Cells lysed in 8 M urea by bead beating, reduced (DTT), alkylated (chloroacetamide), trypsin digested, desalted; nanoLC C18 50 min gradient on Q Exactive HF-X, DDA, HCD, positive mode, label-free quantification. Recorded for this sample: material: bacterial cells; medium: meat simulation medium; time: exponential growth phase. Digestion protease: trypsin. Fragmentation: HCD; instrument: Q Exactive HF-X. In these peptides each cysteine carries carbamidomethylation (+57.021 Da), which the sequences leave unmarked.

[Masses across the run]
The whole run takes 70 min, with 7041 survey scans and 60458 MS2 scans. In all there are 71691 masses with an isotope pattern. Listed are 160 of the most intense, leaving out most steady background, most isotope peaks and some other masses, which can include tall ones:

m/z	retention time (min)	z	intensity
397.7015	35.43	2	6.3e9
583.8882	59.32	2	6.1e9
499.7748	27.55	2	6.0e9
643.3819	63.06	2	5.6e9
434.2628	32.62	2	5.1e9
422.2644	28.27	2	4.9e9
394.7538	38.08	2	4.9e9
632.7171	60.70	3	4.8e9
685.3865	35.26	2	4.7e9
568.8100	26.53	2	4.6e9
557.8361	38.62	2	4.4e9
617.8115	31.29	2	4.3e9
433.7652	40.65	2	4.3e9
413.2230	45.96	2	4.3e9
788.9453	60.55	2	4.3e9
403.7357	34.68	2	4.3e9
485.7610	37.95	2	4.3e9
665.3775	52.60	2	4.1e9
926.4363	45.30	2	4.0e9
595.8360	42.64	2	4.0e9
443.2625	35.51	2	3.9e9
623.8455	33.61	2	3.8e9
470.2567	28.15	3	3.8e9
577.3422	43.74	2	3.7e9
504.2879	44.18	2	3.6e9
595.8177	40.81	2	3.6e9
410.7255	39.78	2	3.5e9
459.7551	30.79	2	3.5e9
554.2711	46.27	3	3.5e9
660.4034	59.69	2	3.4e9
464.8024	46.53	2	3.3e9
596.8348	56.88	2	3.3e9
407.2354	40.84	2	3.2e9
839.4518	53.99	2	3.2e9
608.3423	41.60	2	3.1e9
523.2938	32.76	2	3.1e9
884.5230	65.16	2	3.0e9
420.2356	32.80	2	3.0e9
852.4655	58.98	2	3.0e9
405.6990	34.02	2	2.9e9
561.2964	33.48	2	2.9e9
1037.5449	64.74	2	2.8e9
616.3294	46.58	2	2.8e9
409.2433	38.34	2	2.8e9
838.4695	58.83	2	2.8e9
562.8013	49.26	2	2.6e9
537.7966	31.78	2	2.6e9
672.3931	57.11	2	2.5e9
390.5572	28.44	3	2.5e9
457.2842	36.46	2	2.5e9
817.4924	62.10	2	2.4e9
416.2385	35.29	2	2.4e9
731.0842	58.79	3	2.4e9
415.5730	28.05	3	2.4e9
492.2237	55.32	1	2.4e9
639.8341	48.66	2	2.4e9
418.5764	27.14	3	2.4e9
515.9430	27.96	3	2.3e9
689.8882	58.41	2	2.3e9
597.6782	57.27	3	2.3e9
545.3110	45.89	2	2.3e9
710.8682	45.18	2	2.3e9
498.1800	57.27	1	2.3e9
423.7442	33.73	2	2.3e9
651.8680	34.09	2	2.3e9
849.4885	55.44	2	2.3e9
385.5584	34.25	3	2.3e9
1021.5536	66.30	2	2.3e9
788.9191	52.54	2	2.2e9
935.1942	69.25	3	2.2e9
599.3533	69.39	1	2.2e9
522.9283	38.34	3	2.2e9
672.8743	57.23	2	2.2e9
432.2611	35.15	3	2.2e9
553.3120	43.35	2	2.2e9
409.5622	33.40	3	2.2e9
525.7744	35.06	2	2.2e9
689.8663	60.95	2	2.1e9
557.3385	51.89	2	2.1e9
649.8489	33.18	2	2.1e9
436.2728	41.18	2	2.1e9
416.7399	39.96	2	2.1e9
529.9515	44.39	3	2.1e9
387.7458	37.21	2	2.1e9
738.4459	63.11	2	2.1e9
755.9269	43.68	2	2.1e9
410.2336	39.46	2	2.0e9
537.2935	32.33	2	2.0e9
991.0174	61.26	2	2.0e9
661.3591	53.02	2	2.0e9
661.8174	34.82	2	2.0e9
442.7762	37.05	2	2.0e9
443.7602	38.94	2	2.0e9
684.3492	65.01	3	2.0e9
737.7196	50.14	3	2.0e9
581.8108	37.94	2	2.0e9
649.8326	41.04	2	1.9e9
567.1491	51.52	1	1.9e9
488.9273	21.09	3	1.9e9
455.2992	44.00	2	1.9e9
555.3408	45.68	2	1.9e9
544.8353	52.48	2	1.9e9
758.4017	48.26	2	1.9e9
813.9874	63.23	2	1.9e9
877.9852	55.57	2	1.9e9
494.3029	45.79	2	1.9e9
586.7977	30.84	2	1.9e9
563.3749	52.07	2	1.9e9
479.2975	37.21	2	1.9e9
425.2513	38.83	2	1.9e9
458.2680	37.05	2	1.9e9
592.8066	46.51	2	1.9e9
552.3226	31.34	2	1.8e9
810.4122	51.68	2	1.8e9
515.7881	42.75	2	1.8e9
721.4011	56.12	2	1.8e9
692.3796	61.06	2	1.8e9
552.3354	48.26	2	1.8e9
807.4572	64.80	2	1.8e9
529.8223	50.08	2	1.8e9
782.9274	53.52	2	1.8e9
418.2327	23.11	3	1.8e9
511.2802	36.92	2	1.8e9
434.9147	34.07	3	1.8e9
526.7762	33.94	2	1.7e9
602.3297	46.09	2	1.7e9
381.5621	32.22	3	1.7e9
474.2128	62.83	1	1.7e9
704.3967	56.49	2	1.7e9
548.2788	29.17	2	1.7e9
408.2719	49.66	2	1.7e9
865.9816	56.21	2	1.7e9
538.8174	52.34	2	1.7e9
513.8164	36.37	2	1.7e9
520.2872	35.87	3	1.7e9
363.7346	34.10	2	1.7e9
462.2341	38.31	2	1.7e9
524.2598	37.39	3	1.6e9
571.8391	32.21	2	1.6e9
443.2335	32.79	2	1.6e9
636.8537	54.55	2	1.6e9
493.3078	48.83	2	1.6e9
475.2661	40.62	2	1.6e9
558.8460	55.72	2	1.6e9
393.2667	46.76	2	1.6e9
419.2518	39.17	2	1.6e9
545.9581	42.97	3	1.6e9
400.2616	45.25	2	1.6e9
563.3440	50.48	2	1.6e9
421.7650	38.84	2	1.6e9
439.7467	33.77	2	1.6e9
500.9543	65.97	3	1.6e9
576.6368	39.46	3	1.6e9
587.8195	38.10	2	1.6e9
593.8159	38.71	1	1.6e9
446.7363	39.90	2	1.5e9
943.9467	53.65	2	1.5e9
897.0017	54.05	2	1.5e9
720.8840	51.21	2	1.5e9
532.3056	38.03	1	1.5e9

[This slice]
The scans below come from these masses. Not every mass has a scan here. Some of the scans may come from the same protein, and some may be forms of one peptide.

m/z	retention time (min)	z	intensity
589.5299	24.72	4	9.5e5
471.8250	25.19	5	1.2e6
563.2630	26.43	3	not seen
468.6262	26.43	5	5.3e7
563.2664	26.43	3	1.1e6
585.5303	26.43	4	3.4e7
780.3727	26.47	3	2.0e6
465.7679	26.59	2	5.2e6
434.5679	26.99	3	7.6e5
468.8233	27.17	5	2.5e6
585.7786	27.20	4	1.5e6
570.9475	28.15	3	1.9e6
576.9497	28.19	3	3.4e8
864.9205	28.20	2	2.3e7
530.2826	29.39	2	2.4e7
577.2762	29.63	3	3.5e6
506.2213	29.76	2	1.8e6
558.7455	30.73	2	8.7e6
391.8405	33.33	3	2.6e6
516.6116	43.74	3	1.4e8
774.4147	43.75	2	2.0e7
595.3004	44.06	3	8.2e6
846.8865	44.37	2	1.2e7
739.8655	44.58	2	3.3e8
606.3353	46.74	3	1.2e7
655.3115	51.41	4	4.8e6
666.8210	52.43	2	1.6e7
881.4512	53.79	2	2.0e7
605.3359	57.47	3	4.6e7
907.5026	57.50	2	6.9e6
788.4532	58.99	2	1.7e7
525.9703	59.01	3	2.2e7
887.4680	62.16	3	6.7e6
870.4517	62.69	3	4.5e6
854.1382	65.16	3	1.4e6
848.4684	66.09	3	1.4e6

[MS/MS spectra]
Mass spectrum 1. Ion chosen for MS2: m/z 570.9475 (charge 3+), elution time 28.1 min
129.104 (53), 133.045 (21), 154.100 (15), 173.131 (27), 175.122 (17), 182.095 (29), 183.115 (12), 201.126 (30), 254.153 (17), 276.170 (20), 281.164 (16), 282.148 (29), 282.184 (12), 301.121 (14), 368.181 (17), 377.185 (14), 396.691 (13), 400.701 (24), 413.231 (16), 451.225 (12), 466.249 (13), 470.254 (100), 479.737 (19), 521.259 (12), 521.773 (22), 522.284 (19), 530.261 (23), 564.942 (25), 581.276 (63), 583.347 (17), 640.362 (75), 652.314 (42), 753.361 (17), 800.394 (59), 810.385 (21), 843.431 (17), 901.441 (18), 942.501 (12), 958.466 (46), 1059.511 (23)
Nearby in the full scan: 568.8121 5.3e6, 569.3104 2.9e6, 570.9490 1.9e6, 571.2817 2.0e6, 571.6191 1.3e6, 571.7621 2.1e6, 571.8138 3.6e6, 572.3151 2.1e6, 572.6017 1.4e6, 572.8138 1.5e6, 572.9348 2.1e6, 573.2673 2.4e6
Putative peptide: QAVAND[-18.0106]ATGTCGIGHTR (more likely than not, 70%); or QAVANDAT[-18.0106]GTCGIGHTR (less likely, 10%); or other (less likely, 20%)
The fragments leave the site open.
Fragment ions (first sequence): 470.254 (y4); 640.362 (y6); 581.276 (b6); 800.394 (y7); 958.466 (y9); 652.314 (b7); 282.148 (b3-NH3); 182.095 (b2-H2O); 564.942 (precursor-H2O+++); 400.701 (y7++); 1059.511 (y10); 530.261 (y10++); 810.385 (b9); 133.045 (imm. C(cam)); 276.170 (y2); 479.737 (y9++); 901.441 (y8); 753.361 (b8); 175.122 (y1); 413.231 (y3); 281.164 (b3-H2O); 466.249 (b5-H2O); 521.259 (y10-H2O++); 451.225 (y8++)

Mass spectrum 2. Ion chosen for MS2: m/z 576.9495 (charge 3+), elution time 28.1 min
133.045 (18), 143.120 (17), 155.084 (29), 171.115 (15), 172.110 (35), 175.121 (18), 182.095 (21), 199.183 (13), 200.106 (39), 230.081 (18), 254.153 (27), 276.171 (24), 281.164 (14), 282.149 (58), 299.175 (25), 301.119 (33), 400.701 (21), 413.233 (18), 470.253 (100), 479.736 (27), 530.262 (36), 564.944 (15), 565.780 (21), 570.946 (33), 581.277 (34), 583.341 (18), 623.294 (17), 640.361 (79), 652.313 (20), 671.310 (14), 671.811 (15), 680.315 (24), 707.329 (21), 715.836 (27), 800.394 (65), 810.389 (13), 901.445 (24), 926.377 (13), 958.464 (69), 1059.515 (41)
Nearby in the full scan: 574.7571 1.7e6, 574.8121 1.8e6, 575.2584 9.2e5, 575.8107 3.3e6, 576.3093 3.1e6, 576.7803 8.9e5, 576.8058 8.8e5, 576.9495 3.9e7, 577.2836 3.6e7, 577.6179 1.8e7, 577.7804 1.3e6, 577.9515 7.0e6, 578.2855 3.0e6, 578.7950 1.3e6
Putative peptide: QAVANDATGTCGIGHTR (almost certain, 99%)
Fragment ions: 470.253 (y4); 640.361 (y6); 958.464 (y9); 800.394 (y7); 282.149 (b3-NH3); 1059.515 (y10); 200.106 (b2); 530.262 (y10++); 172.110 (a2); 581.277 (b6-H2O); 301.119 (int. AND); 570.946 (precursor-H2O+++); 479.736 (y9++); 715.836 (y14++); 299.175 (b3); 680.315 (y13++); 901.445 (y8); 276.171 (y2); 707.329 (y14-NH3++); 182.095 (b2-H2O); 400.701 (y7++); 565.780 (y11++); 652.313 (b7-H2O); 133.045 (imm. C(cam)); 175.121 (y1); 583.341 (y5); 230.081 (int. ND); 413.233 (y3); 623.294 (y12++); 143.120 (int. AV-CO); 671.811 (y13-H2O++ isotope); 171.115 (int. AV); 671.310 (y13-H2O++); 281.164 (b3-H2O); 810.389 (b9-H2O)

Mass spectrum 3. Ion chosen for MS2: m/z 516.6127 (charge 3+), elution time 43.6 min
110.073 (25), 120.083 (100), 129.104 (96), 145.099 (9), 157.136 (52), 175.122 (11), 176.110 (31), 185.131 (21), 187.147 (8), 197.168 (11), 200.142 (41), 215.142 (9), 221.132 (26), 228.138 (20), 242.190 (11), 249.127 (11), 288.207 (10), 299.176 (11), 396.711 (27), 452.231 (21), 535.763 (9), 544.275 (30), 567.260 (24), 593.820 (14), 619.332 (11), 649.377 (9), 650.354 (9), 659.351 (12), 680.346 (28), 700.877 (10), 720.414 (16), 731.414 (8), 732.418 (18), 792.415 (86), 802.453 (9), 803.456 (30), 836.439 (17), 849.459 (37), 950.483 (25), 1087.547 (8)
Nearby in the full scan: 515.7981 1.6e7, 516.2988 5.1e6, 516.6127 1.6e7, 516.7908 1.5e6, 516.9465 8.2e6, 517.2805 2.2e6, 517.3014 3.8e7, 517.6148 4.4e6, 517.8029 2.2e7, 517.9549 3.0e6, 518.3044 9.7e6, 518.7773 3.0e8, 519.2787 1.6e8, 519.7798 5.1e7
Putative peptide: FTIVHNGVIDNYR (almost certain, 99%)
Fragment ions: 120.083 (imm. F); 544.275 (y9++); 680.346 (y5); 221.132 (a2); 110.073 (imm. H); 950.483 (y8); 567.260 (y4); 452.231 (y3); 836.439 (y7); 249.127 (b2); 175.122 (y1); 700.877 (y12++); 650.354 (y11++); 535.763 (y9-NH3++); 1087.547 (y9)

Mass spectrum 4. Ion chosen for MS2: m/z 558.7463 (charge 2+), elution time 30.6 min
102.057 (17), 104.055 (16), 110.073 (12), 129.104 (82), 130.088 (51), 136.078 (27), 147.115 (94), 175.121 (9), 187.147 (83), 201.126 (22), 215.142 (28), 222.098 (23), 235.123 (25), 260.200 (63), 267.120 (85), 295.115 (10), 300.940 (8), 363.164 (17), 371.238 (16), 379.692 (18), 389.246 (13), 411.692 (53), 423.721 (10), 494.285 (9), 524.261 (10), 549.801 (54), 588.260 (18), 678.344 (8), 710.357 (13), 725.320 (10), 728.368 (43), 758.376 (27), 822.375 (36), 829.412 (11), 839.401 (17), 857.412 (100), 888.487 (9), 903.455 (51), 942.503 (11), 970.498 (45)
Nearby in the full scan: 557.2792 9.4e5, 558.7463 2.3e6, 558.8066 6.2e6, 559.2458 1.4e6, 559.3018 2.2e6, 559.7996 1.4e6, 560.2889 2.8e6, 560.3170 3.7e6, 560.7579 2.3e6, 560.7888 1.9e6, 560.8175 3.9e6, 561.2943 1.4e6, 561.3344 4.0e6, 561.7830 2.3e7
Putative peptide: MYPHYM[+15.9949]MK (about even, 60%); or MYPHYMM[+15.9949]K (less likely, 35%)
The fragments leave the site open.
Fragment ions (first sequence): 147.115 (y1); 267.120 (a2); 129.104 (y1-H2O); 411.692 (y6++); 130.088 (y1-NH3); 822.375 (y6); 136.078 (imm. Y); 758.376 (y6-CH4SO); 379.692 (y6-CH4SO++); 588.260 (y4); 363.164 (y5++); 104.055 (imm. M); 110.073 (imm. H); 524.261 (y4-CH4SO); 725.320 (y5); 295.115 (b2)

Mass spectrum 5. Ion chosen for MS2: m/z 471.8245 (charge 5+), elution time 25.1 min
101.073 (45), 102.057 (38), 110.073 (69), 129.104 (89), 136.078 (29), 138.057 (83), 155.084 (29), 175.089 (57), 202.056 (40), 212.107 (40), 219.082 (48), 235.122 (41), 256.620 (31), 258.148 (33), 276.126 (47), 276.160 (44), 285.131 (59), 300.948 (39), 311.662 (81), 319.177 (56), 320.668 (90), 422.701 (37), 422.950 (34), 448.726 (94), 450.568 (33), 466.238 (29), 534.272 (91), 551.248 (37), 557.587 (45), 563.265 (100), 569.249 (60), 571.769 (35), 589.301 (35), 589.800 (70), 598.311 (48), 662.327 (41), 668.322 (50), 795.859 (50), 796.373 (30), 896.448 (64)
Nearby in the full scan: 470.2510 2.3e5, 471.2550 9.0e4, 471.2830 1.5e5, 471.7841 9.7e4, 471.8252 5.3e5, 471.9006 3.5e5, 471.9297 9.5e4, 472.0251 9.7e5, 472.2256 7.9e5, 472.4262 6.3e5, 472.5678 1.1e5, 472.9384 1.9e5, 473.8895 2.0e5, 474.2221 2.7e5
Putative peptide: W[+15.9949]ATHGVPNEENAHPHQSQSGR (less likely, 35%); or other (more likely than not, 65%)
Fragment ions: 563.265 (y15+++); 448.726 (y8++); 534.272 (y5); 110.073 (imm. H); 896.448 (y8); 569.249 (b5); 285.131 (b5++); 175.089 (a1); 319.177 (y3); 795.859 (y14++); 668.322 (b6); 276.126 (b5-H2O++); 101.073 (imm. Q); 235.122 (int. HP); 662.327 (y6); 212.107 (int. PN); 102.057 (imm. E); 551.248 (b5-H2O); 256.620 (b4++)

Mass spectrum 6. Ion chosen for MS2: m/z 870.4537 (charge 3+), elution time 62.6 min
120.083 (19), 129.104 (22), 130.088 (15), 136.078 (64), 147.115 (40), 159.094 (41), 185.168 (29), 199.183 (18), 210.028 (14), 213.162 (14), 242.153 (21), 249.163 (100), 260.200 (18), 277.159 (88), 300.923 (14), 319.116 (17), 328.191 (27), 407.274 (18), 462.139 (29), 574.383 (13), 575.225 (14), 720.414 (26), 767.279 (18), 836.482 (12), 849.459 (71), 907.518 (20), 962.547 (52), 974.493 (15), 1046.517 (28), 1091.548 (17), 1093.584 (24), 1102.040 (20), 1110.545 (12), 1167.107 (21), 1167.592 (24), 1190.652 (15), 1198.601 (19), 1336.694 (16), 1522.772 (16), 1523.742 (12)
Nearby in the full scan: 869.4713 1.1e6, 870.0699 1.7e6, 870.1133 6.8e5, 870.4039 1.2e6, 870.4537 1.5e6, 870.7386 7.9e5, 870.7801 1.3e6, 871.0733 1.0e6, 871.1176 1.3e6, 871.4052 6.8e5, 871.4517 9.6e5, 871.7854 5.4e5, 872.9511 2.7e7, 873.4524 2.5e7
Putative peptide: YLLQNNNNIWNEWAFDKWIK (highly likely, 90%)
Fragment ions: 249.163 (a2); 277.159 (b2); 136.078 (imm. Y); 159.094 (imm. W); 147.115 (y1); 1046.517 (y16++); 1093.584 (y8); 129.104 (y1-H2O); 242.153 (int. LQ); 1167.107 (y18++); 907.518 (y7); 1102.040 (y17-NH3++); 120.083 (imm. F); 260.200 (y2); 1336.694 (y10); 1522.772 (y11); 130.088 (y1-NH3); 974.493 (b8); 574.383 (y4); 836.482 (y6); 1110.545 (y17++)

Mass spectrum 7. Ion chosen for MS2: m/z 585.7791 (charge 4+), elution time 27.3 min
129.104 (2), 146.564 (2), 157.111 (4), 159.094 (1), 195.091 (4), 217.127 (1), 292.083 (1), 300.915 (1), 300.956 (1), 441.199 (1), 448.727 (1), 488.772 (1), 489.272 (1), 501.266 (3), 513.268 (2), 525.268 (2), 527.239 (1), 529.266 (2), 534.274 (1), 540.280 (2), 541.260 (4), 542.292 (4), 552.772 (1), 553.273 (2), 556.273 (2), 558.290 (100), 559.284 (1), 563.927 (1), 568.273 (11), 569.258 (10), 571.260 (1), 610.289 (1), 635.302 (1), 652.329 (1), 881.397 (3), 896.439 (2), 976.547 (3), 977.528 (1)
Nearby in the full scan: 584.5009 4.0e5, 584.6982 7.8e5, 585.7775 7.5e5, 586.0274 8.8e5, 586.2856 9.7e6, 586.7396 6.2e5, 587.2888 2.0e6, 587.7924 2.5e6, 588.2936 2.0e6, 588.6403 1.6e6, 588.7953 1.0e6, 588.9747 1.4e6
Putative peptide: WATHGVPNEEN[+0.9840]AHPHQSQSGR (about even, 50%); or WATHGVPNEENAHPHQSQSGR selected as M+1 (less likely, 10%); or other (about even, 40%)
A deamidated peptide is hard to tell from a heavier isotope of the unmodified one.
Fragment ions (first sequence): 157.111 (y1-H2O); 896.439 (y8); 553.273 (y10++ isotope); 610.289 (y11++); 448.727 (y8++); 652.329 (b6); 552.772 (y10++); 534.274 (y5); 159.094 (imm. W)

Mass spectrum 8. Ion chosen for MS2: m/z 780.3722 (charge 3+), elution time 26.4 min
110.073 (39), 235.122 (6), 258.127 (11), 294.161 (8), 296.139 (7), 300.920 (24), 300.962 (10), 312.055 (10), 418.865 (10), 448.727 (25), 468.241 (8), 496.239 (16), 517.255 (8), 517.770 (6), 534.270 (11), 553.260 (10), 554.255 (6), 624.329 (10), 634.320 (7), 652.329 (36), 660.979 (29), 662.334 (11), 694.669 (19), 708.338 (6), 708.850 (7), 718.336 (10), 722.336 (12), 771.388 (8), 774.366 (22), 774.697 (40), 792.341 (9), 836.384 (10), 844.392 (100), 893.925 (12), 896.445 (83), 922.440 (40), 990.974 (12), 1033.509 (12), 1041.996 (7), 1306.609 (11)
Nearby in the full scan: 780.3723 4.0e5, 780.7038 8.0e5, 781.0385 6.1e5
Putative peptide: WATHGVPNEENAHPHQSQSGR (highly likely, 90%)
Fragment ions: 844.392 (y15++); 896.445 (y8); 774.697 (precursor-NH3+++); 922.440 (y17++); 110.073 (imm. H); 652.329 (b6); 660.979 (y18+++); 448.727 (y8++); 774.366 (precursor-H2O+++); 694.669 (y19+++); 496.239 (b4); 893.925 (y16++); 1033.509 (y9); 722.336 (b13++); 990.974 (y18++); 662.334 (y6); 534.270 (y5); 1306.609 (b12); 258.127 (b2); 553.260 (b5); 294.161 (int. HGV); 468.241 (a4); 517.255 (y9++); 634.320 (b6-H2O); 296.139 (int. THG); 235.122 (int. HP)

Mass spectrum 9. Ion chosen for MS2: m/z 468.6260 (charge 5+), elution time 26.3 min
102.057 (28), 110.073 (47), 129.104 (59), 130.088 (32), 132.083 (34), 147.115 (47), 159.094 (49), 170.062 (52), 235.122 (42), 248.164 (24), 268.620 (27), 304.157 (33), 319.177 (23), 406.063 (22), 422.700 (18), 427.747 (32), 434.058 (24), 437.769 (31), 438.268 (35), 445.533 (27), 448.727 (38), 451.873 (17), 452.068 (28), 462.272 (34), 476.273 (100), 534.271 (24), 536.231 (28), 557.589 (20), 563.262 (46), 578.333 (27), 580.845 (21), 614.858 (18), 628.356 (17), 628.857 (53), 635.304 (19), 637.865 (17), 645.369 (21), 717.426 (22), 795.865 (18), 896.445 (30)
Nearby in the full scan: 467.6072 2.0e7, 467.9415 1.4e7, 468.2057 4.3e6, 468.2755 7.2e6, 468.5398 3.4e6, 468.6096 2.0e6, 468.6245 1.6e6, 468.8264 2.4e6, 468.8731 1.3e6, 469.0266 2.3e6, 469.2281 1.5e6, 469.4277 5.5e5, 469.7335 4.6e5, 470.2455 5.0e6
The same neutral mass as scan 8, in a different charge state and at about the same time. Shared peaks include that scan's y5, y8 and y8++.
Putative peptide: WATHGVPNEENAHPHQSQSGR (highly likely, 90%)
Fragment ions: 159.094 (imm. W); 110.073 (imm. H); 563.262 (y15+++); 448.727 (y8++); 896.445 (y8); 102.057 (imm. E); 534.271 (y5); 319.177 (y3); 795.865 (y14++)

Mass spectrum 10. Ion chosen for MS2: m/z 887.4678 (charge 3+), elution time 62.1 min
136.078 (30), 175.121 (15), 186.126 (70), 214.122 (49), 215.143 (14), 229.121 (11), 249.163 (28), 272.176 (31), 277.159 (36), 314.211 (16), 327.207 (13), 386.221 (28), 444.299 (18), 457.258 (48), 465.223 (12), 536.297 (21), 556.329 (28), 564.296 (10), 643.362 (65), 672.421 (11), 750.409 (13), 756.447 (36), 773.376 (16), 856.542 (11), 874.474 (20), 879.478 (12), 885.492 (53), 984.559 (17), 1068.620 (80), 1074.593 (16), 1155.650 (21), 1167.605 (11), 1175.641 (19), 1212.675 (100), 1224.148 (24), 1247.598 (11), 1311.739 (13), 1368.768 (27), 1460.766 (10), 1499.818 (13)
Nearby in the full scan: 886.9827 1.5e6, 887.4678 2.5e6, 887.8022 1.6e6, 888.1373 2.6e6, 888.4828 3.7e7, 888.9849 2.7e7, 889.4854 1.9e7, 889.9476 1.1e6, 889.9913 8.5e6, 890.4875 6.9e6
Putative peptide: NVIDYLELSHEYSLVELSVANPR (almost certain, 99%)
Fragment ions: 186.126 (a2); 643.362 (y6); 885.492 (y8); 214.122 (b2); 457.258 (y4); 277.159 (int. YL); 756.447 (y7); 272.176 (y2); 136.078 (imm. Y); 556.329 (y5); 249.163 (int. YL-CO); 386.221 (y3); 1224.148 (y21++); 984.559 (y9); 773.376 (b13-H2O++); 175.121 (y1); 327.207 (b3); 1167.605 (y20++); 229.121 (int. ID)

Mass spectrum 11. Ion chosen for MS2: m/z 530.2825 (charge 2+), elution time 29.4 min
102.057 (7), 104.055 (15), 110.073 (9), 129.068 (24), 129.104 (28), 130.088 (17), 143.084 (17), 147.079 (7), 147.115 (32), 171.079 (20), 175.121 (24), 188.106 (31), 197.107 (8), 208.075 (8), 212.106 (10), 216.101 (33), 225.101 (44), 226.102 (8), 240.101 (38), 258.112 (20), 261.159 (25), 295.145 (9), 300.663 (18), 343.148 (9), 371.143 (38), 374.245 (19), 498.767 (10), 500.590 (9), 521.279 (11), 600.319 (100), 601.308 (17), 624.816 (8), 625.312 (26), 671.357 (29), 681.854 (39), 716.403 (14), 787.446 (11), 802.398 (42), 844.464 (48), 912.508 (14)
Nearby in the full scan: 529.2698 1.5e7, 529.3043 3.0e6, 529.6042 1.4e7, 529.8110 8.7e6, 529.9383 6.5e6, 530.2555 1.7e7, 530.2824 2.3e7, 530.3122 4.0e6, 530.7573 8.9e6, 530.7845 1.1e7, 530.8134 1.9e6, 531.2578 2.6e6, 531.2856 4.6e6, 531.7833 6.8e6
Putative peptide: NTGADQVLNK (almost certain, 99%)
Fragment ions: 844.464 (y8); 216.101 (b2); 147.115 (y1); 188.106 (a2); 129.104 (y1-H2O); 261.159 (y2); 374.245 (y3); 130.088 (y1-NH3); 716.403 (y6); 787.446 (y7); 521.279 (precursor-H2O++)

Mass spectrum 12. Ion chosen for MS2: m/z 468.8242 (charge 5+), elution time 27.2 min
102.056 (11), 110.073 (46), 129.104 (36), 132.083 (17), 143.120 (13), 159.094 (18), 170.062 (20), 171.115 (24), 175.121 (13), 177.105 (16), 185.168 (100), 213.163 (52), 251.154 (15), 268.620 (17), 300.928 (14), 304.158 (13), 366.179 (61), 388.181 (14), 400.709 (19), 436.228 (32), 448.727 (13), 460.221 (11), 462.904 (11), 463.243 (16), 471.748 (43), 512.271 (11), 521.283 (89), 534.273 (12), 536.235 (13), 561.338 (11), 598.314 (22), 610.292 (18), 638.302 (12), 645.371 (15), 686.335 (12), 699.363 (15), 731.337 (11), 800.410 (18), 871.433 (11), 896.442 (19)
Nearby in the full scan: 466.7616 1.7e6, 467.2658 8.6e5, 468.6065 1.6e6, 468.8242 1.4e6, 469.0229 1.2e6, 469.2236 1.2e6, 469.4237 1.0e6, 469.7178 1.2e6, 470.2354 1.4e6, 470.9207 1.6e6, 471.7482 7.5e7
Compared with scan 8, this peptide measures about 0.99 Da heavier. Recurring here: that scan's y5, y8 and y8++.
Putative peptide: WATHGVPNEEN[+0.9840]AHPHQSQSGR (about even, 50%); or other (about even, 50%)
Fragment ions: 110.073 (imm. H); 896.442 (y8); 159.094 (imm. W); 610.292 (y11++); 175.121 (y1); 448.727 (y8++); 534.273 (y5); 102.056 (imm. E)

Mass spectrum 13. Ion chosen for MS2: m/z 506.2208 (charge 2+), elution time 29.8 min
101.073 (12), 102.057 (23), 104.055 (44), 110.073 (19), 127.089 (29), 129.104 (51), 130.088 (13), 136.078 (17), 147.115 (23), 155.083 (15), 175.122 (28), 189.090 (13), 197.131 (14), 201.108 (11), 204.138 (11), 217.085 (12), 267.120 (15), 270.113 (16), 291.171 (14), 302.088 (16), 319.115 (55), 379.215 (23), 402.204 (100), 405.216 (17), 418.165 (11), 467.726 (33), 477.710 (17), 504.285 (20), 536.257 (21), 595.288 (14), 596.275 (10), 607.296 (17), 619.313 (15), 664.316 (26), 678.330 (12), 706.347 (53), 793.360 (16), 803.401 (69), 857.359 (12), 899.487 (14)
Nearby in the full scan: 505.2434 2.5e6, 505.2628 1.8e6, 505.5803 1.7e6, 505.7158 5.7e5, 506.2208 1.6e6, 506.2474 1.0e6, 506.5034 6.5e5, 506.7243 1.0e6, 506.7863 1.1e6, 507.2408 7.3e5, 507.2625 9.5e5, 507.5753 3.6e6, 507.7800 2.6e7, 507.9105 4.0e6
Putative peptide: GPDM[+15.9949]TDFGR (almost certain, 99%)
Fragment ions: 104.055 (imm. M); 127.089 (a2); 175.122 (y1); 379.215 (y3); 477.710 (y8++); 270.113 (b3); 793.360 (y7-CH4SO); 155.083 (b2); 595.288 (y5); 857.359 (y7); 678.330 (y6-CH4SO)

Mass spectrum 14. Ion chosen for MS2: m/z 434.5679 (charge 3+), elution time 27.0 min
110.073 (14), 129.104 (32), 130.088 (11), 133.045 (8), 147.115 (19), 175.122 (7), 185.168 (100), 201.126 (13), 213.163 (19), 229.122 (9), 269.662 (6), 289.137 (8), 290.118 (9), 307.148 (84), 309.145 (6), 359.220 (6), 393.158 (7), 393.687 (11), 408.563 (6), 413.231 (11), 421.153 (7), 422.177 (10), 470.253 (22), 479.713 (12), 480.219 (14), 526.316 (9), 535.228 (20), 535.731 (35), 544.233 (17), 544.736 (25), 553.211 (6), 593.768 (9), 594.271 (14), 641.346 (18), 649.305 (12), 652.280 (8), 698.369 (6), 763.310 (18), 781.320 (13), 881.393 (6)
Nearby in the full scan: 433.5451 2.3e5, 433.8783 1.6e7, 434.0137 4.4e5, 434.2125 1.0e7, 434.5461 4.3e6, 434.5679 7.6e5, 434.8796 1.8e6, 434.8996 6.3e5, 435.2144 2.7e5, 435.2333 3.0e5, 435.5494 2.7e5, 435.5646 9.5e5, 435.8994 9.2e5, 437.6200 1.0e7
Putative peptide: EVLAIDINEER selected as M+1 (less likely, 35%); or other (more likely than not, 65%)
Fragment ions: 641.346 (b6); 201.126 (a2); 413.231 (b4); 526.316 (b5); 229.122 (b2); 175.122 (y1)

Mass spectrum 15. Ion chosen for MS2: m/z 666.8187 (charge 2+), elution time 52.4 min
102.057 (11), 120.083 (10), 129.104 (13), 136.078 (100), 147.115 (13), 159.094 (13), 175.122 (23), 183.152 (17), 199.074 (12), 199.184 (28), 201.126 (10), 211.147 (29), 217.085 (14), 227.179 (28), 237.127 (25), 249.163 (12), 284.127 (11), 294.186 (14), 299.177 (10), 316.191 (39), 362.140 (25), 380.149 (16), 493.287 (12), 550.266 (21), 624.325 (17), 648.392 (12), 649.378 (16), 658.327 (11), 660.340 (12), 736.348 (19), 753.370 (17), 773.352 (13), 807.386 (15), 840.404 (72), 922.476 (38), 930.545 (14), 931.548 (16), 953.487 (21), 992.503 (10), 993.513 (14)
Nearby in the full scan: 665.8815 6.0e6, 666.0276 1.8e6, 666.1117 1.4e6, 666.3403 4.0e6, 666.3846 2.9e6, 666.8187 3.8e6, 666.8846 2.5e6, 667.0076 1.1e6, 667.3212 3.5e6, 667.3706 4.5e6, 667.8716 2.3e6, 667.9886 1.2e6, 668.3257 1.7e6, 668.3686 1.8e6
Putative peptide: ESYLSEMAQFK (almost certain, 99%)
Fragment ions: 136.078 (imm. Y); 840.404 (y7); 362.140 (b3-H2O); 550.266 (y9-NH3++); 953.487 (y8); 736.348 (y6-NH3); 624.325 (y5); 753.370 (y6); 380.149 (b3); 217.085 (b2); 294.186 (y2); 147.115 (y1); 129.104 (y1-H2O); 493.287 (y4); 199.074 (b2-H2O); 102.057 (a1); 120.083 (imm. F); 201.126 (int. LS)

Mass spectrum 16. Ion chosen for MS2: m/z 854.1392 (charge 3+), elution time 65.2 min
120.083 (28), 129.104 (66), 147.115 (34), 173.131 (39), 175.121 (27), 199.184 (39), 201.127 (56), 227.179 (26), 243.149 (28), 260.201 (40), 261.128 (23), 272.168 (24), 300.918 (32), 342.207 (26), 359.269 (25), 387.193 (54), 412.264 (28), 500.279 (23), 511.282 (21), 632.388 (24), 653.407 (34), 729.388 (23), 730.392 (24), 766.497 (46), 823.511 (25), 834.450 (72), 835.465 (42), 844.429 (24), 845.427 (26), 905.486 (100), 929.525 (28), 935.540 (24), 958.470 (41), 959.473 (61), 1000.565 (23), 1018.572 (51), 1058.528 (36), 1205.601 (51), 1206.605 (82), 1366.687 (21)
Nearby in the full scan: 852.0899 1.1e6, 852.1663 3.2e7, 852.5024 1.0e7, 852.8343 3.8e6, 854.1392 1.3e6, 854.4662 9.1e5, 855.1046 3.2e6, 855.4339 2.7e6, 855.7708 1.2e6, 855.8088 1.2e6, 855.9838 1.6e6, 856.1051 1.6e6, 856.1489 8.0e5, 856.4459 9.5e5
Putative peptide: NKSPLLIGVAAESNM[+15.9949]LASDAMAVIK selected as M+1 (almost certain, 99%)
Fragment ions: 905.486 (y9); 834.450 (y8); 129.104 (y1-H2O); 387.193 (int. LASD); 1018.572 (y10); 766.497 (b7); 260.201 (y2); 653.407 (b6); 147.115 (y1); 412.264 (b8++); 243.149 (b2); 823.511 (b8); 359.269 (y3); 632.388 (y6); 730.392 (y7-NH3); 1000.565 (y10-H2O); 1366.687 (y13)

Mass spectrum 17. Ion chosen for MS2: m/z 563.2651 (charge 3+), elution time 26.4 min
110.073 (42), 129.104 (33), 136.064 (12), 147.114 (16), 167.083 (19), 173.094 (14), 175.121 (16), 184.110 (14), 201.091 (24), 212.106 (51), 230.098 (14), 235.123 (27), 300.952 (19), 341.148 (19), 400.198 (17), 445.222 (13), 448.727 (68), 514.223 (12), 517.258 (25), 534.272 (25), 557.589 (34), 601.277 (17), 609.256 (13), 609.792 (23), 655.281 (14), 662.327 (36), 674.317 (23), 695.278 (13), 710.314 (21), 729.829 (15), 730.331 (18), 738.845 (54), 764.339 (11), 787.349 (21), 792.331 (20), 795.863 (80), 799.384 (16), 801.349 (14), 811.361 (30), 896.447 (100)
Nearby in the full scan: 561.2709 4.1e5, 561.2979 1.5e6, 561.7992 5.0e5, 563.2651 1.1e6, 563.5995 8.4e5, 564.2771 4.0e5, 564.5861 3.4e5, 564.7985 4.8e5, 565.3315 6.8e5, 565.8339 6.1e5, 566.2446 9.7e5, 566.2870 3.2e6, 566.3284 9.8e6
Compared with scan 9, the neutral mass is about 651.32 Da lighter. The two peak together, so the shorter may have broken off the longer in the ion source. The peaks in common include scan 9's y5, y8, y8++ and y14++.
Putative peptide: PNEENAHPHQSQSGR (almost certain, 99%)
Fragment ions: 896.447 (y8); 795.863 (y14++); 448.727 (y8++); 738.845 (y13++); 212.106 (b2); 110.073 (imm. H); 662.327 (y6); 557.589 (precursor-NH3+++); 235.123 (int. HP); 517.258 (y9++); 534.272 (y5); 609.792 (y11++); 674.317 (y12++); 787.349 (y14-NH3++); 792.331 (b7); 341.148 (b3); 730.331 (y13-NH3++); 400.198 (y7++); 601.277 (y11-NH3++); 175.121 (y1); 799.384 (y7); 729.829 (y13-H2O++); 655.281 (b6); 184.110 (a2); 764.339 (a7)

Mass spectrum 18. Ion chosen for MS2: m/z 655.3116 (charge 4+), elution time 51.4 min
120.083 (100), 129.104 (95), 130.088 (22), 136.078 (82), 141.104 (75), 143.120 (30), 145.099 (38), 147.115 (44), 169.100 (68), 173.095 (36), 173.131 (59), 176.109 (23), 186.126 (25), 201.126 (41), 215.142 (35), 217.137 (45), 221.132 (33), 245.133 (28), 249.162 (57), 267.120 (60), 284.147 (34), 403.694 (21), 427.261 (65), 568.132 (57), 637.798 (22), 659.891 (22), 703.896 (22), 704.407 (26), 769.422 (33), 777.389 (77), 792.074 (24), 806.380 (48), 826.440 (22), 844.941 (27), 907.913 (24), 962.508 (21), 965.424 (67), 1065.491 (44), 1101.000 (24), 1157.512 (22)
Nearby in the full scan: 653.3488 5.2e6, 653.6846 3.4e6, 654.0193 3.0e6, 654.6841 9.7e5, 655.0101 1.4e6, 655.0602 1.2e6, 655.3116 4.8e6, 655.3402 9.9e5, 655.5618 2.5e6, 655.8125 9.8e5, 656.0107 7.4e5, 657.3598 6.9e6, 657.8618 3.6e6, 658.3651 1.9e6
Putative peptide: APFTASIDADDVEKGMYPHYMMK selected as M+1 (highly likely, 90%)
Fragment ions: 120.083 (imm. F); 129.104 (y1-H2O); 136.078 (imm. Y); 141.104 (a2); 169.100 (b2); 965.424 (y16++); 806.380 (y6); 147.115 (y1); 1065.491 (y18++); 907.913 (y15++); 1101.000 (y19++); 1157.512 (y9); 130.088 (y1-NH3); 403.694 (y6++)

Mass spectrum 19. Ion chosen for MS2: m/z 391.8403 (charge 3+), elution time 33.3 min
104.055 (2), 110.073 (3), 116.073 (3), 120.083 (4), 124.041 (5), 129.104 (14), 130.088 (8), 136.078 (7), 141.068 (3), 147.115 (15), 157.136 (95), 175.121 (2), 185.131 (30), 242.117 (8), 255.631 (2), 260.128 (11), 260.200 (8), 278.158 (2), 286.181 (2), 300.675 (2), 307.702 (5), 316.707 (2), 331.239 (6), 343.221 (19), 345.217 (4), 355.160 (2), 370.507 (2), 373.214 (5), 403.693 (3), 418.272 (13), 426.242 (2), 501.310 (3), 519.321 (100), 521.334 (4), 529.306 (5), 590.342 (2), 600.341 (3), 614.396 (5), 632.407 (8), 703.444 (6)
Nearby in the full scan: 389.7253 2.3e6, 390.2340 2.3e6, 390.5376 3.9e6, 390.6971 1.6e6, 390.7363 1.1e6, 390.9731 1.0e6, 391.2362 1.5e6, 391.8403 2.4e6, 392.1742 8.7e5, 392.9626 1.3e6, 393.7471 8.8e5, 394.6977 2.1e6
Putative peptide: GM[+15.9949]YPHYMMK (more likely than not, 80%); or GMYPHYM[+15.9949]MK (less likely, 10%)
The fragments leave the site open.
Fragment ions (first sequence): 147.115 (y1); 130.088 (y1-NH3); 136.078 (imm. Y); 403.693 (y6++); 110.073 (imm. H); 104.055 (imm. M); 278.158 (y2); 355.160 (y5++)

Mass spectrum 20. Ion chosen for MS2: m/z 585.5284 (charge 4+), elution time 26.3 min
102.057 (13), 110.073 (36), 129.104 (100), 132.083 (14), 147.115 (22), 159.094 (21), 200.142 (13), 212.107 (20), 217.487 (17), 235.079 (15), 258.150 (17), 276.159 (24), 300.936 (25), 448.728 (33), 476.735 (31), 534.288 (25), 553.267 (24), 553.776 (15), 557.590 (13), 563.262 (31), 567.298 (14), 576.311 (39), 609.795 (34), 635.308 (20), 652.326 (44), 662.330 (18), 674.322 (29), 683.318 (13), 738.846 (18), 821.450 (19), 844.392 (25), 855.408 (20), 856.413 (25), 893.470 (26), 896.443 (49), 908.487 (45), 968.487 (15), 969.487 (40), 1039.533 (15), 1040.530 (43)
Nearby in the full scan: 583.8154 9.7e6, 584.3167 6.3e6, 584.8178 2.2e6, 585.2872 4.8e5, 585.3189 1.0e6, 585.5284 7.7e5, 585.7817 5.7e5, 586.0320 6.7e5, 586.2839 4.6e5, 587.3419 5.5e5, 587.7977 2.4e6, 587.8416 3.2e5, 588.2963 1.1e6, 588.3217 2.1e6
Same neutral mass as scan 9, in a different charge state and at about the same time. Recurring here: scan 9's y8, y8++ and y15+++.
Putative peptide: WATHGVPNEENAHPHQSQSGR (highly likely, 90%)
Fragment ions: 896.443 (y8); 652.326 (b6); 110.073 (imm. H); 609.795 (y11++); 448.728 (y8++); 563.262 (y15+++); 674.322 (y12++); 844.392 (y15++); 553.267 (b5); 159.094 (imm. W); 662.330 (y6); 738.846 (y13++); 102.057 (imm. E)

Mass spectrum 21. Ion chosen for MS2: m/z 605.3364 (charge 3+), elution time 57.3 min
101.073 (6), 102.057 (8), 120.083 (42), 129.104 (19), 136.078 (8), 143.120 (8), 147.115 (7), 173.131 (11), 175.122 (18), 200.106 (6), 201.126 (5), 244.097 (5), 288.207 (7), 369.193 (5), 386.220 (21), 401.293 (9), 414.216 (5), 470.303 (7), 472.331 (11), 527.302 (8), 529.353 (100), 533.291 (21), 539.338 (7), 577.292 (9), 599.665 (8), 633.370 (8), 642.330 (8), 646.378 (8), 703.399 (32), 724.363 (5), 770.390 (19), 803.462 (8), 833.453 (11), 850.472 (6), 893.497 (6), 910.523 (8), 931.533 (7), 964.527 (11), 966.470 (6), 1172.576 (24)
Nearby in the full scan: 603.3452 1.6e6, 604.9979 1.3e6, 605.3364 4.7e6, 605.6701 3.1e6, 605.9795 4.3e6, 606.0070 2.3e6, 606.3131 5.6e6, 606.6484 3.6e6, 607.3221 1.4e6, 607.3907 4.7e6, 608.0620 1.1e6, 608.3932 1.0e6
Putative peptide: RGEAIDQIQDVIDTIK (highly likely, 90%)
Fragment ions: 770.390 (b7); 129.104 (y1-H2O); 642.330 (b6); 803.462 (y7); 527.302 (b5); 599.665 (precursor-NH3+++); 102.057 (imm. E); 147.115 (y1); 101.073 (imm. Q); 414.216 (b4)
Probable co-eluting peptide: KMSMVFQNFGLFPNR [z=3] - 175.122 (y1); 386.220 (y3); 533.291 (y4); 577.292 (b5); 646.378 (y5); 703.399 (y6); 724.363 (b6); 850.472 (y7); 966.470 (b8)

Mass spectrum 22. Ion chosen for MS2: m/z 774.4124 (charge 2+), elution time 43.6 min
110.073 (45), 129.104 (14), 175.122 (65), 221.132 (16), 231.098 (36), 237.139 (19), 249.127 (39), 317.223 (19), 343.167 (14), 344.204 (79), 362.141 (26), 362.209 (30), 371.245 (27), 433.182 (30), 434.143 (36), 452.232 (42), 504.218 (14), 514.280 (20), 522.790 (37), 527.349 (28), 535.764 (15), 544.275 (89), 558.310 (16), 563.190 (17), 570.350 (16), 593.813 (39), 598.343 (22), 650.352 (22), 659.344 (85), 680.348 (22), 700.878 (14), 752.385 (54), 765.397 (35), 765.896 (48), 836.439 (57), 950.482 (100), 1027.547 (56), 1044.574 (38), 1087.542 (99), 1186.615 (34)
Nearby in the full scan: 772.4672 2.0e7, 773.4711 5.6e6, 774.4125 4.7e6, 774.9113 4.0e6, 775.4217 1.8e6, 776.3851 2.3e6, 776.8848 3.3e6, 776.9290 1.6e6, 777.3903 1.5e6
The same neutral mass as scan 3, in a different charge state and at about the same time. Recurring here: scan 3's y3, y5, y7, y8, y9, y9++, y11++ and y12++.
Putative peptide: FTIVHNGVIDNYR (almost certain, 99%)
Fragment ions: 950.482 (y8); 1087.542 (y9); 544.275 (y9++); 344.204 (b3-H2O); 175.122 (y1); 836.439 (y7); 752.385 (b7-NH3); 765.896 (precursor-NH3++); 110.073 (imm. H); 452.232 (y3); 593.813 (y10++); 249.127 (b2); 1186.615 (y10); 362.209 (b3); 680.348 (y5); 598.343 (b5); 650.352 (y11++); 237.139 (int. VH); 570.350 (a5); 221.132 (a2); 535.764 (y9-NH3++); 700.878 (y12++); 343.167 (int. IDN)

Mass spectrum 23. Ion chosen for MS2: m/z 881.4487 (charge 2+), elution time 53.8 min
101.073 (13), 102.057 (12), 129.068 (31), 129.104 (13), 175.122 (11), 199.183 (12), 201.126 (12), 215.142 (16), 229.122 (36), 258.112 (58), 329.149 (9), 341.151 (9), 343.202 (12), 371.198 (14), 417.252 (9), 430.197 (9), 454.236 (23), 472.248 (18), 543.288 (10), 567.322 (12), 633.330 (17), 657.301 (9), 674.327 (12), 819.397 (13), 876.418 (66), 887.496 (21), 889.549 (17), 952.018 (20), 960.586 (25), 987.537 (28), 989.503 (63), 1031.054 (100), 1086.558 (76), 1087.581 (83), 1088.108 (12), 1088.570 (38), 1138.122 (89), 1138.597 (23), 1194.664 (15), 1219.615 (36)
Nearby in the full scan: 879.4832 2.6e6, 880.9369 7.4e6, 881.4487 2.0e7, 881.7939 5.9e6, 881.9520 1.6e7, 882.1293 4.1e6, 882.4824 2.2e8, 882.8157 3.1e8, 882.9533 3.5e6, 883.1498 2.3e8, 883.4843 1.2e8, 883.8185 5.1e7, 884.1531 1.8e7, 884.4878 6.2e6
Putative peptide: VNDTLMVIGADTDIER (almost certain, 99%)
Fragment ions: 876.418 (y8); 989.503 (y9); 1088.570 (y10); 1219.615 (y11); 633.330 (y5); 819.397 (y7); 674.327 (b6); 102.057 (imm. E); 175.122 (y1); 543.288 (b5); 430.197 (b4); 417.252 (y3); 329.149 (b3); 657.301 (b6-NH3)

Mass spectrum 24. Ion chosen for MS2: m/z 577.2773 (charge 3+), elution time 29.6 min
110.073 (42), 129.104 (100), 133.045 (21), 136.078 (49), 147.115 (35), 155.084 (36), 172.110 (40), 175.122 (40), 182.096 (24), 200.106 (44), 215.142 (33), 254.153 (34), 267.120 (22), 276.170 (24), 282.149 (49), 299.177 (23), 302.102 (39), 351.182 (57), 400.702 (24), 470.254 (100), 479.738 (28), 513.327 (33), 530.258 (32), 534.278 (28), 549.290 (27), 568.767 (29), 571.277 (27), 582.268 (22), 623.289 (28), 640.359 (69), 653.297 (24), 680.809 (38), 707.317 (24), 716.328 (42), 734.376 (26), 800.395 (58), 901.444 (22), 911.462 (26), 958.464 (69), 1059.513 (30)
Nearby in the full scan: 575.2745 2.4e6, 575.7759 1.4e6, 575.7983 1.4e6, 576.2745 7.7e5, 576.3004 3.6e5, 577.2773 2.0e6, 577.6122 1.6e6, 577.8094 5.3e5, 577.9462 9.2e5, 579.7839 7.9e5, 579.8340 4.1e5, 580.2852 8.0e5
Relative to scan 2, this peptide measures about 0.98 Da heavier. Recurring here: that scan's y7, y7++, y8, y9, y9++, y10, y10++ and y12++. Shifted by that mass, divided by the ion's charge: that scan's y13++ to 680.809, y14++ to 716.328.
Putative peptide: QAVAN[+0.9840]DATGTCGIGHTR (almost certain, 98%)
Fragment ions: 470.254 (y4); 958.464 (y9); 640.359 (y6); 800.395 (y7); 282.149 (b3-NH3); 200.106 (b2); 110.073 (imm. H); 716.328 (y14++); 175.122 (y1); 172.110 (a2); 302.102 (int. AN[+0.9840]D); 680.809 (y13++); 530.258 (y10++); 1059.513 (y10); 623.289 (y12++); 479.738 (y9++); 571.277 (precursor-H2O+++); 653.297 (b7-H2O); 276.170 (y2); 707.317 (y14-H2O++); 400.702 (y7++); 182.096 (b2-H2O); 299.177 (b3); 901.444 (y8); 582.268 (b6-H2O); 133.045 (imm. C(cam))

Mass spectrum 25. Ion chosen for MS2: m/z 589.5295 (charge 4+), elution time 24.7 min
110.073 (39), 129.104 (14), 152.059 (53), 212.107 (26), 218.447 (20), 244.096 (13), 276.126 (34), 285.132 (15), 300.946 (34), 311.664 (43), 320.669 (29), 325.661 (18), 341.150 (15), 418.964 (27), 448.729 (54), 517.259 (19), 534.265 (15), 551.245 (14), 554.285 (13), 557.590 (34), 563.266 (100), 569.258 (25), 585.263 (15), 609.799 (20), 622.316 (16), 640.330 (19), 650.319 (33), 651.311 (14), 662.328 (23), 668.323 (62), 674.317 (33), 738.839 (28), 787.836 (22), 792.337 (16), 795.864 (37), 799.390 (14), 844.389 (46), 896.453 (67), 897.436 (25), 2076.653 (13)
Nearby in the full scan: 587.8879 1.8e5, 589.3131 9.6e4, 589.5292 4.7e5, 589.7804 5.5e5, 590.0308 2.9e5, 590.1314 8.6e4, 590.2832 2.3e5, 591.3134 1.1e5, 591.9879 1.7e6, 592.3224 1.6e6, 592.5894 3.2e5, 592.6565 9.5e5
Against scan 8, this peptide measures about 15.99 Da heavier. Recurring here: scan 8's y5, y6, y8, y8++, y9++ and y15++. Moved by the same mass: scan 8's b6 to 668.323.
Putative peptide: W[+15.9949]ATHGVPNEENAHPHQSQSGR (more likely than not, 65%); or WATH[+15.9949]GVPNEENAHPHQSQSGR (less likely, 5%); or other (less likely, 30%)
The fragments leave the site open.
Fragment ions (first sequence): 563.266 (y15+++); 896.453 (y8); 668.323 (b6); 448.729 (y8++); 844.389 (y15++); 110.073 (imm. H); 795.864 (y14++); 276.126 (b5-H2O++); 674.317 (y12++); 650.319 (b6-H2O); 738.839 (y13++); 212.107 (int. PN); 569.258 (b10++); 662.328 (y6); 609.799 (y11++); 640.330 (a6); 517.259 (y9++); 325.661 (b6-H2O++); 285.132 (b5++); 585.263 (precursor-NH3++++); 341.150 (int. PNE); 534.265 (y5); 551.245 (b5-H2O); 799.390 (y7); 244.096 (int. NE)

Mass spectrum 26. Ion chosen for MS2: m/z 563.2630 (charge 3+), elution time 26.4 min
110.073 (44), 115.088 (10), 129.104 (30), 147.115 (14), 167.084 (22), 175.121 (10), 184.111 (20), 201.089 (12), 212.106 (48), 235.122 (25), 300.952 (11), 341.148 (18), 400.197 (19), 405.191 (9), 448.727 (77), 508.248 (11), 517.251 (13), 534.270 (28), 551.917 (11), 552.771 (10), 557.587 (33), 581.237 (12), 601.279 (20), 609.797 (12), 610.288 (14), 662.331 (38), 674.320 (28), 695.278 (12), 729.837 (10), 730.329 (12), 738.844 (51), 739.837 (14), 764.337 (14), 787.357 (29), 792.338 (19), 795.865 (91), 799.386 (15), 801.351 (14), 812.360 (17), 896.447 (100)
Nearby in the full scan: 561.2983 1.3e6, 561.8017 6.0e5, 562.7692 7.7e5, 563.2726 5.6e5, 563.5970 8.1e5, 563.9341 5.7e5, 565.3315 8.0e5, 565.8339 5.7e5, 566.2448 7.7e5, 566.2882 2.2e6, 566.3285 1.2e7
Same precursor as scan 17 and at about the same time. The peaks in common include that scan's y7++, y8, y8++, y9++, y11++, y12++, y13++ and y14++.
Putative peptide: PNEENAHPHQSQSGR (almost certain, 99%)
Fragment ions: 896.447 (y8); 795.865 (y14++); 448.727 (y8++); 738.844 (y13++); 212.106 (b2); 110.073 (imm. H); 662.331 (y6); 557.587 (precursor-NH3+++); 787.357 (y14-NH3++); 674.320 (y12++); 534.270 (y5); 235.122 (int. HP); 601.279 (y11-NH3++); 184.111 (a2); 792.338 (b7); 400.197 (y7++); 341.148 (b3); 799.386 (y7); 764.337 (a7); 517.251 (y9++); 609.797 (y11++); 730.329 (y13-NH3++); 508.248 (y9-H2O++); 552.771 (y10++); 175.121 (y1); 729.837 (y13-H2O++)

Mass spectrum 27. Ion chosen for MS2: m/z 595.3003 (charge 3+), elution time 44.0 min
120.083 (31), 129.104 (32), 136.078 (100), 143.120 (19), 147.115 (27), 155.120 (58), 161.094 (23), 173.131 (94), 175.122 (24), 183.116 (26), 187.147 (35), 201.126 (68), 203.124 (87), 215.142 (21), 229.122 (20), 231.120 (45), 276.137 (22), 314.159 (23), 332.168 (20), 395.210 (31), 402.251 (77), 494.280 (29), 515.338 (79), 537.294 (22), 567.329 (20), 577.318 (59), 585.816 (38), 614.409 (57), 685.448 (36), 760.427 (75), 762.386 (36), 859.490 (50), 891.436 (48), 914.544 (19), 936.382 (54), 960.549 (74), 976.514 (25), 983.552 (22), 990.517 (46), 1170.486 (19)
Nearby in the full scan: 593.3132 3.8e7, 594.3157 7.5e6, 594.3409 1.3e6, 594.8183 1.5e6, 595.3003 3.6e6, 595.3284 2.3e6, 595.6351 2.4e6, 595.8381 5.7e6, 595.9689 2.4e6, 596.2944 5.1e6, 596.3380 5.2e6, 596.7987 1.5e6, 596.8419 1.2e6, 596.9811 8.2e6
Putative peptide: YREEDENYAVIGLGR (highly likely, 90%)
Fragment ions: 136.078 (imm. Y); 515.338 (y5); 402.251 (y4); 614.409 (y6); 936.382 (b7); 685.448 (y7); 175.122 (y1); 537.294 (y10-H2O++); 1170.486 (b9)

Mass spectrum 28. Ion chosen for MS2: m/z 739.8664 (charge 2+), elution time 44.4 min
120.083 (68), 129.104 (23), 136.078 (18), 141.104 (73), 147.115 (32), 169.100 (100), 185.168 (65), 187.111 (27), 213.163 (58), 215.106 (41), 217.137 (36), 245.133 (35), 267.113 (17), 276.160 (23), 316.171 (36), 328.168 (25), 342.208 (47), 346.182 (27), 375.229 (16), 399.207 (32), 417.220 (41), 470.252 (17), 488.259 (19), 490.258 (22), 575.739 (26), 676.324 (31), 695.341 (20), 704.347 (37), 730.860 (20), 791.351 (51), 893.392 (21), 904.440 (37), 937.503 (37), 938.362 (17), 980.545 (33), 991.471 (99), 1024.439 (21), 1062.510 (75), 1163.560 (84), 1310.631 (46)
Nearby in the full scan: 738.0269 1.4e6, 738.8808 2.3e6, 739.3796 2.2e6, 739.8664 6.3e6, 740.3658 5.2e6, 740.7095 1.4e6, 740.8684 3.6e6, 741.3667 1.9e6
Putative peptide: APFTASIDADDVEK (almost certain, 99%)
Fragment ions: 169.100 (b2); 991.471 (y9); 1163.560 (y11); 1062.510 (y10); 141.104 (a2); 120.083 (imm. F); 791.351 (y7); 1310.631 (y12); 215.106 (int. DV); 417.220 (b4); 704.347 (y13++); 904.440 (y8); 217.137 (int. PF-CO); 316.171 (b3); 245.133 (int. PF); 147.115 (y1); 399.207 (b4-H2O); 676.324 (y6); 187.111 (int. DV-CO); 346.182 (int. PFT); 328.168 (int. PFT-H2O); 276.160 (y2); 129.104 (y1-H2O); 490.258 (y4); 730.860 (precursor-H2O++); 695.341 (y13-H2O++); 488.259 (b5); 470.252 (b5-H2O); 375.229 (y3)

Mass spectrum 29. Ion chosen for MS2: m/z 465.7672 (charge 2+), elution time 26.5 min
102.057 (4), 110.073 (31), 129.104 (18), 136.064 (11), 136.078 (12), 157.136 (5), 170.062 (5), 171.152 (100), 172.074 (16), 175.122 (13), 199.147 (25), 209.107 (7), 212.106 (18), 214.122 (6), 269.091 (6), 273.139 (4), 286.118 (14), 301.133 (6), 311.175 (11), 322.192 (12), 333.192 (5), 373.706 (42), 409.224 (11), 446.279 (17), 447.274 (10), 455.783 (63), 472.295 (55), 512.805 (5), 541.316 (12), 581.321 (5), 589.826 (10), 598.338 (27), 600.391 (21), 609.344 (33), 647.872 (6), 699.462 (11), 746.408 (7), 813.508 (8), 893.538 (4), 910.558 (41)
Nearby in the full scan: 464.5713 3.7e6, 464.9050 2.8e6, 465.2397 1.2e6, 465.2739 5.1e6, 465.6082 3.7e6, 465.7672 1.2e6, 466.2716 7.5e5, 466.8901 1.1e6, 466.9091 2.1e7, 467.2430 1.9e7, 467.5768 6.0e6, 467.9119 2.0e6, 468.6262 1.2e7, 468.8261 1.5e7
Putative peptide: IAHYIASR (almost certain, 99%)
Fragment ions: 373.706 (y6++); 609.344 (y5); 110.073 (imm. H); 598.338 (b5); 446.279 (y4); 175.122 (y1); 322.192 (b3); 136.078 (imm. Y); 409.224 (y7++); 746.408 (y6); 157.136 (a2); 333.192 (y3)
Probable co-eluting peptide: VVNGNPNVKPVTR [z=3] - 199.147 (b2); 472.295 (y4); 600.391 (y5); 699.462 (y6); 813.508 (y7); 910.558 (y8)

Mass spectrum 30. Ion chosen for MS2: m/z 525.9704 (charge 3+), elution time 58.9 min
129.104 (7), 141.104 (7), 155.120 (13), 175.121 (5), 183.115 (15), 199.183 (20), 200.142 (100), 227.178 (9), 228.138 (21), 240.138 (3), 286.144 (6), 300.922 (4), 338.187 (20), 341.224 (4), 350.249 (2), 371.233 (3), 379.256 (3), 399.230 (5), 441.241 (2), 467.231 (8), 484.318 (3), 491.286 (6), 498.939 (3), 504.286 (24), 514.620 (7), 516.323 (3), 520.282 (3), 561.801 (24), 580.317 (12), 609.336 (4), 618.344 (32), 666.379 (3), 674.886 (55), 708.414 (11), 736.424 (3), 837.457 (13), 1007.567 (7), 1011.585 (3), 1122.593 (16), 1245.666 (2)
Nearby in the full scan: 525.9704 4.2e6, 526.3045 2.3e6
Putative peptide: NILLDGLEKLEYR (almost certain, 99%)
Fragment ions: 200.142 (a2); 674.886 (y11++); 618.344 (y10++); 561.801 (y9++); 504.286 (y8++); 228.138 (b2); 338.187 (y2); 199.183 (int. IL-CO); 1122.593 (y9); 837.457 (y6); 580.317 (y4); 708.414 (y5); 227.178 (int. IL); 467.231 (y3); 1007.567 (y8); 286.144 (int. LDG); 175.121 (y1); 399.230 (int. LLDG); 609.336 (b6-NH3); 341.224 (b3); 484.318 (int. LEKL); 371.233 (int. LEK); 666.379 (y11-NH3++)

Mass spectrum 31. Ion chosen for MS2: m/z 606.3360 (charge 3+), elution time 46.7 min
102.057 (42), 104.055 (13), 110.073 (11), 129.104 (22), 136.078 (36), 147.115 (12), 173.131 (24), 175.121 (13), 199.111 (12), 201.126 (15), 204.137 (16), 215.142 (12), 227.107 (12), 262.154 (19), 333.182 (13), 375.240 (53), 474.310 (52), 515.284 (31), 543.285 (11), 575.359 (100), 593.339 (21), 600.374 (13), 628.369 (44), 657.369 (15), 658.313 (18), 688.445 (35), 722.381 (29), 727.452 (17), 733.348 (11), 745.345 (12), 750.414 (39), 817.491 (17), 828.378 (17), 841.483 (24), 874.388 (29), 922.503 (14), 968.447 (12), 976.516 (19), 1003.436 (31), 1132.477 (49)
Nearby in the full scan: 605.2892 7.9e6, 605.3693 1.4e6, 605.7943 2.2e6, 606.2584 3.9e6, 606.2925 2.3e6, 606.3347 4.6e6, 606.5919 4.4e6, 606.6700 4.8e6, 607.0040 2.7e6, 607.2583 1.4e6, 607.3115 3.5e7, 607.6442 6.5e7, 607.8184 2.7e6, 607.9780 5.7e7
Putative peptide: RAGVMIVNPEPTEYIK (highly likely, 90%)
Fragment ions: 628.369 (b6); 102.057 (imm. E); 750.414 (y6); 136.078 (imm. Y); 515.284 (b5); 841.483 (b8); 129.104 (y1-H2O); 976.516 (y8); 104.055 (imm. M); 600.374 (a6); 147.115 (y1)
Probable co-eluting peptide: KGDELDSEEELTVLSR [z=3] - 175.121 (y1); 262.154 (y2); 375.240 (y3); 474.310 (y4); 543.285 (b5); 575.359 (y5); 658.313 (b6); 688.445 (y6); 745.345 (b7); 817.491 (y7); 874.388 (b8); 1003.436 (b9); 1132.477 (b10)

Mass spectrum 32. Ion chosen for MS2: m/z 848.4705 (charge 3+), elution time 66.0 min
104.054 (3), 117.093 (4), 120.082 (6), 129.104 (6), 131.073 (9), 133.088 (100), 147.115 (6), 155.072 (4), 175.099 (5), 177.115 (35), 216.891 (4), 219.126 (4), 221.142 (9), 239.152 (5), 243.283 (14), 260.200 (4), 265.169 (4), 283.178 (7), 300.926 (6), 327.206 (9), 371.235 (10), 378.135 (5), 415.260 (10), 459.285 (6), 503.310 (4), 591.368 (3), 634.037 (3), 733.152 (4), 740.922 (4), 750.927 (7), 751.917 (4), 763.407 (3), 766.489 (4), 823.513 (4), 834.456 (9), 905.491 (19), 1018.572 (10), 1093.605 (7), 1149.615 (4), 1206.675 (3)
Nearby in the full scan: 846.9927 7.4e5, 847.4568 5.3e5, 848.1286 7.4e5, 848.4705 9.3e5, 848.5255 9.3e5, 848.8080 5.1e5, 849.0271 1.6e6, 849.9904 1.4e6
Putative peptide: NKSPLLIGVAAESNMLASDAMAVIK (highly likely, 90%)
Fragment ions: 905.491 (y9); 1018.572 (y10); 327.206 (b6++); 834.456 (y8); 129.104 (y1-H2O); 147.115 (y1); 1149.615 (y11); 766.489 (b7); 823.513 (b8); 260.200 (y2); 763.407 (b15++); 1206.675 (y24-NH3++); 104.054 (imm. M)

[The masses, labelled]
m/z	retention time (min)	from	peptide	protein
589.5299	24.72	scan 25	W[+15.9949]ATHGVPNEENAHPHQSQSGR (uncertain)	glmS, if the peptide is right
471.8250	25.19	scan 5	W[+15.9949]ATHGVPNEENAHPHQSQSGR (only a guess)	glmS, if the peptide is right
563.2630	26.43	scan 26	PNEENAHPHQSQSGR	glmS
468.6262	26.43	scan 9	WATHGVPNEENAHPHQSQSGR	glmS
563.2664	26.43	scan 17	PNEENAHPHQSQSGR	glmS
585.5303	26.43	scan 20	WATHGVPNEENAHPHQSQSGR	glmS
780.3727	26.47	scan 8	WATHGVPNEENAHPHQSQSGR	glmS
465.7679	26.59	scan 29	IAHYIASR	ktrC
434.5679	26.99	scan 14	EVLAIDINEER selected as M+1 (only a guess)	ktrC, if the peptide is right
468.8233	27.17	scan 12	WATHGVPNEEN[+0.9840]AHPHQSQSGR (uncertain)	glmS, if the peptide is right
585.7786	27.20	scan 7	WATHGVPNEEN[+0.9840]AHPHQSQSGR (only a guess)	glmS, if the peptide is right
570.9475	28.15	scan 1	QAVAND[-18.0106]ATGTCGIGHTR (site uncertain)	glmS
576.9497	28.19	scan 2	QAVANDATGTCGIGHTR	glmS
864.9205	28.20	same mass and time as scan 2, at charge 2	QAVANDATGTCGIGHTR	glmS
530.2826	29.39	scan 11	NTGADQVLNK	Farnesyl diphosphate synthase (A0A1D2JWQ9)
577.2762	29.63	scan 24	QAVAN[+0.9840]DATGTCGIGHTR	glmS
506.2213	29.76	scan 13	GPDM[+15.9949]TDFGR	thyA
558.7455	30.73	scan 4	MYPHYM[+15.9949]MK (site uncertain)	glmS
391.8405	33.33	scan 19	GM[+15.9949]YPHYMMK (site uncertain)	glmS
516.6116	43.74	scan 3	FTIVHNGVIDNYR	glmS
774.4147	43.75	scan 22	FTIVHNGVIDNYR	glmS
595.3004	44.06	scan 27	YREEDENYAVIGLGR	ktrC
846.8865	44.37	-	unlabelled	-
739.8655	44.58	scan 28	APFTASIDADDVEK	glmS
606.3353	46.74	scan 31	RAGVMIVNPEPTEYIK	ktrC
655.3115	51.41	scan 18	APFTASIDADDVEKGMYPHYMMK selected as M+1	glmS
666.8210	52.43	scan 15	ESYLSEMAQFK	thyA
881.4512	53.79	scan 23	VNDTLMVIGADTDIER	ktrC
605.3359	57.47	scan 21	RGEAIDQIQDVIDTIK	thyA
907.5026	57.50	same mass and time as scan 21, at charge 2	RGEAIDQIQDVIDTIK	thyA
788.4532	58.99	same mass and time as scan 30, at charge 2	NILLDGLEKLEYR	glmS
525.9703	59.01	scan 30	NILLDGLEKLEYR	glmS
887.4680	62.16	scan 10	NVIDYLELSHEYSLVELSVANPR	ktrC
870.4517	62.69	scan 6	YLLQNNNNIWNEWAFDKWIK	thyA
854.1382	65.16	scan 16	NKSPLLIGVAAESNM[+15.9949]LASDAMAVIK selected as M+1	glmS
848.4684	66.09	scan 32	NKSPLLIGVAAESNMLASDAMAVIK	glmS

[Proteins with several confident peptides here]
- Scans 1, 2, 3, 4, 8, 9, 16, 17, 18, 19, 20, 22, 24, 26, 28, 30 and 32: 10 peptides of Glutamine--fructose-6-phosphate aminotransferase [isomerizing] (glmS, A0A1D2L2N9). These scans cover residues 15-27, 56-106, 174-198 and 233-255 of its 601 residues. Scans 5, 7, 12 and 25 may belong here too.
- Scans 6, 13, 15 and 21: 4 peptides of Thymidylate synthase (thyA, A0A1D2KV23). These scans cover residues 76-95, 101-109, 119-129 and 160-175 of its 319 residues.
- Scans 10, 23, 27, 29 and 31: 5 peptides of Potassium uptake protein (ktrC, A0A1D2LBG0). These scans cover residues 4-18, 134-164 and 188-219 of its 225 residues. Scan 14 may belong here too.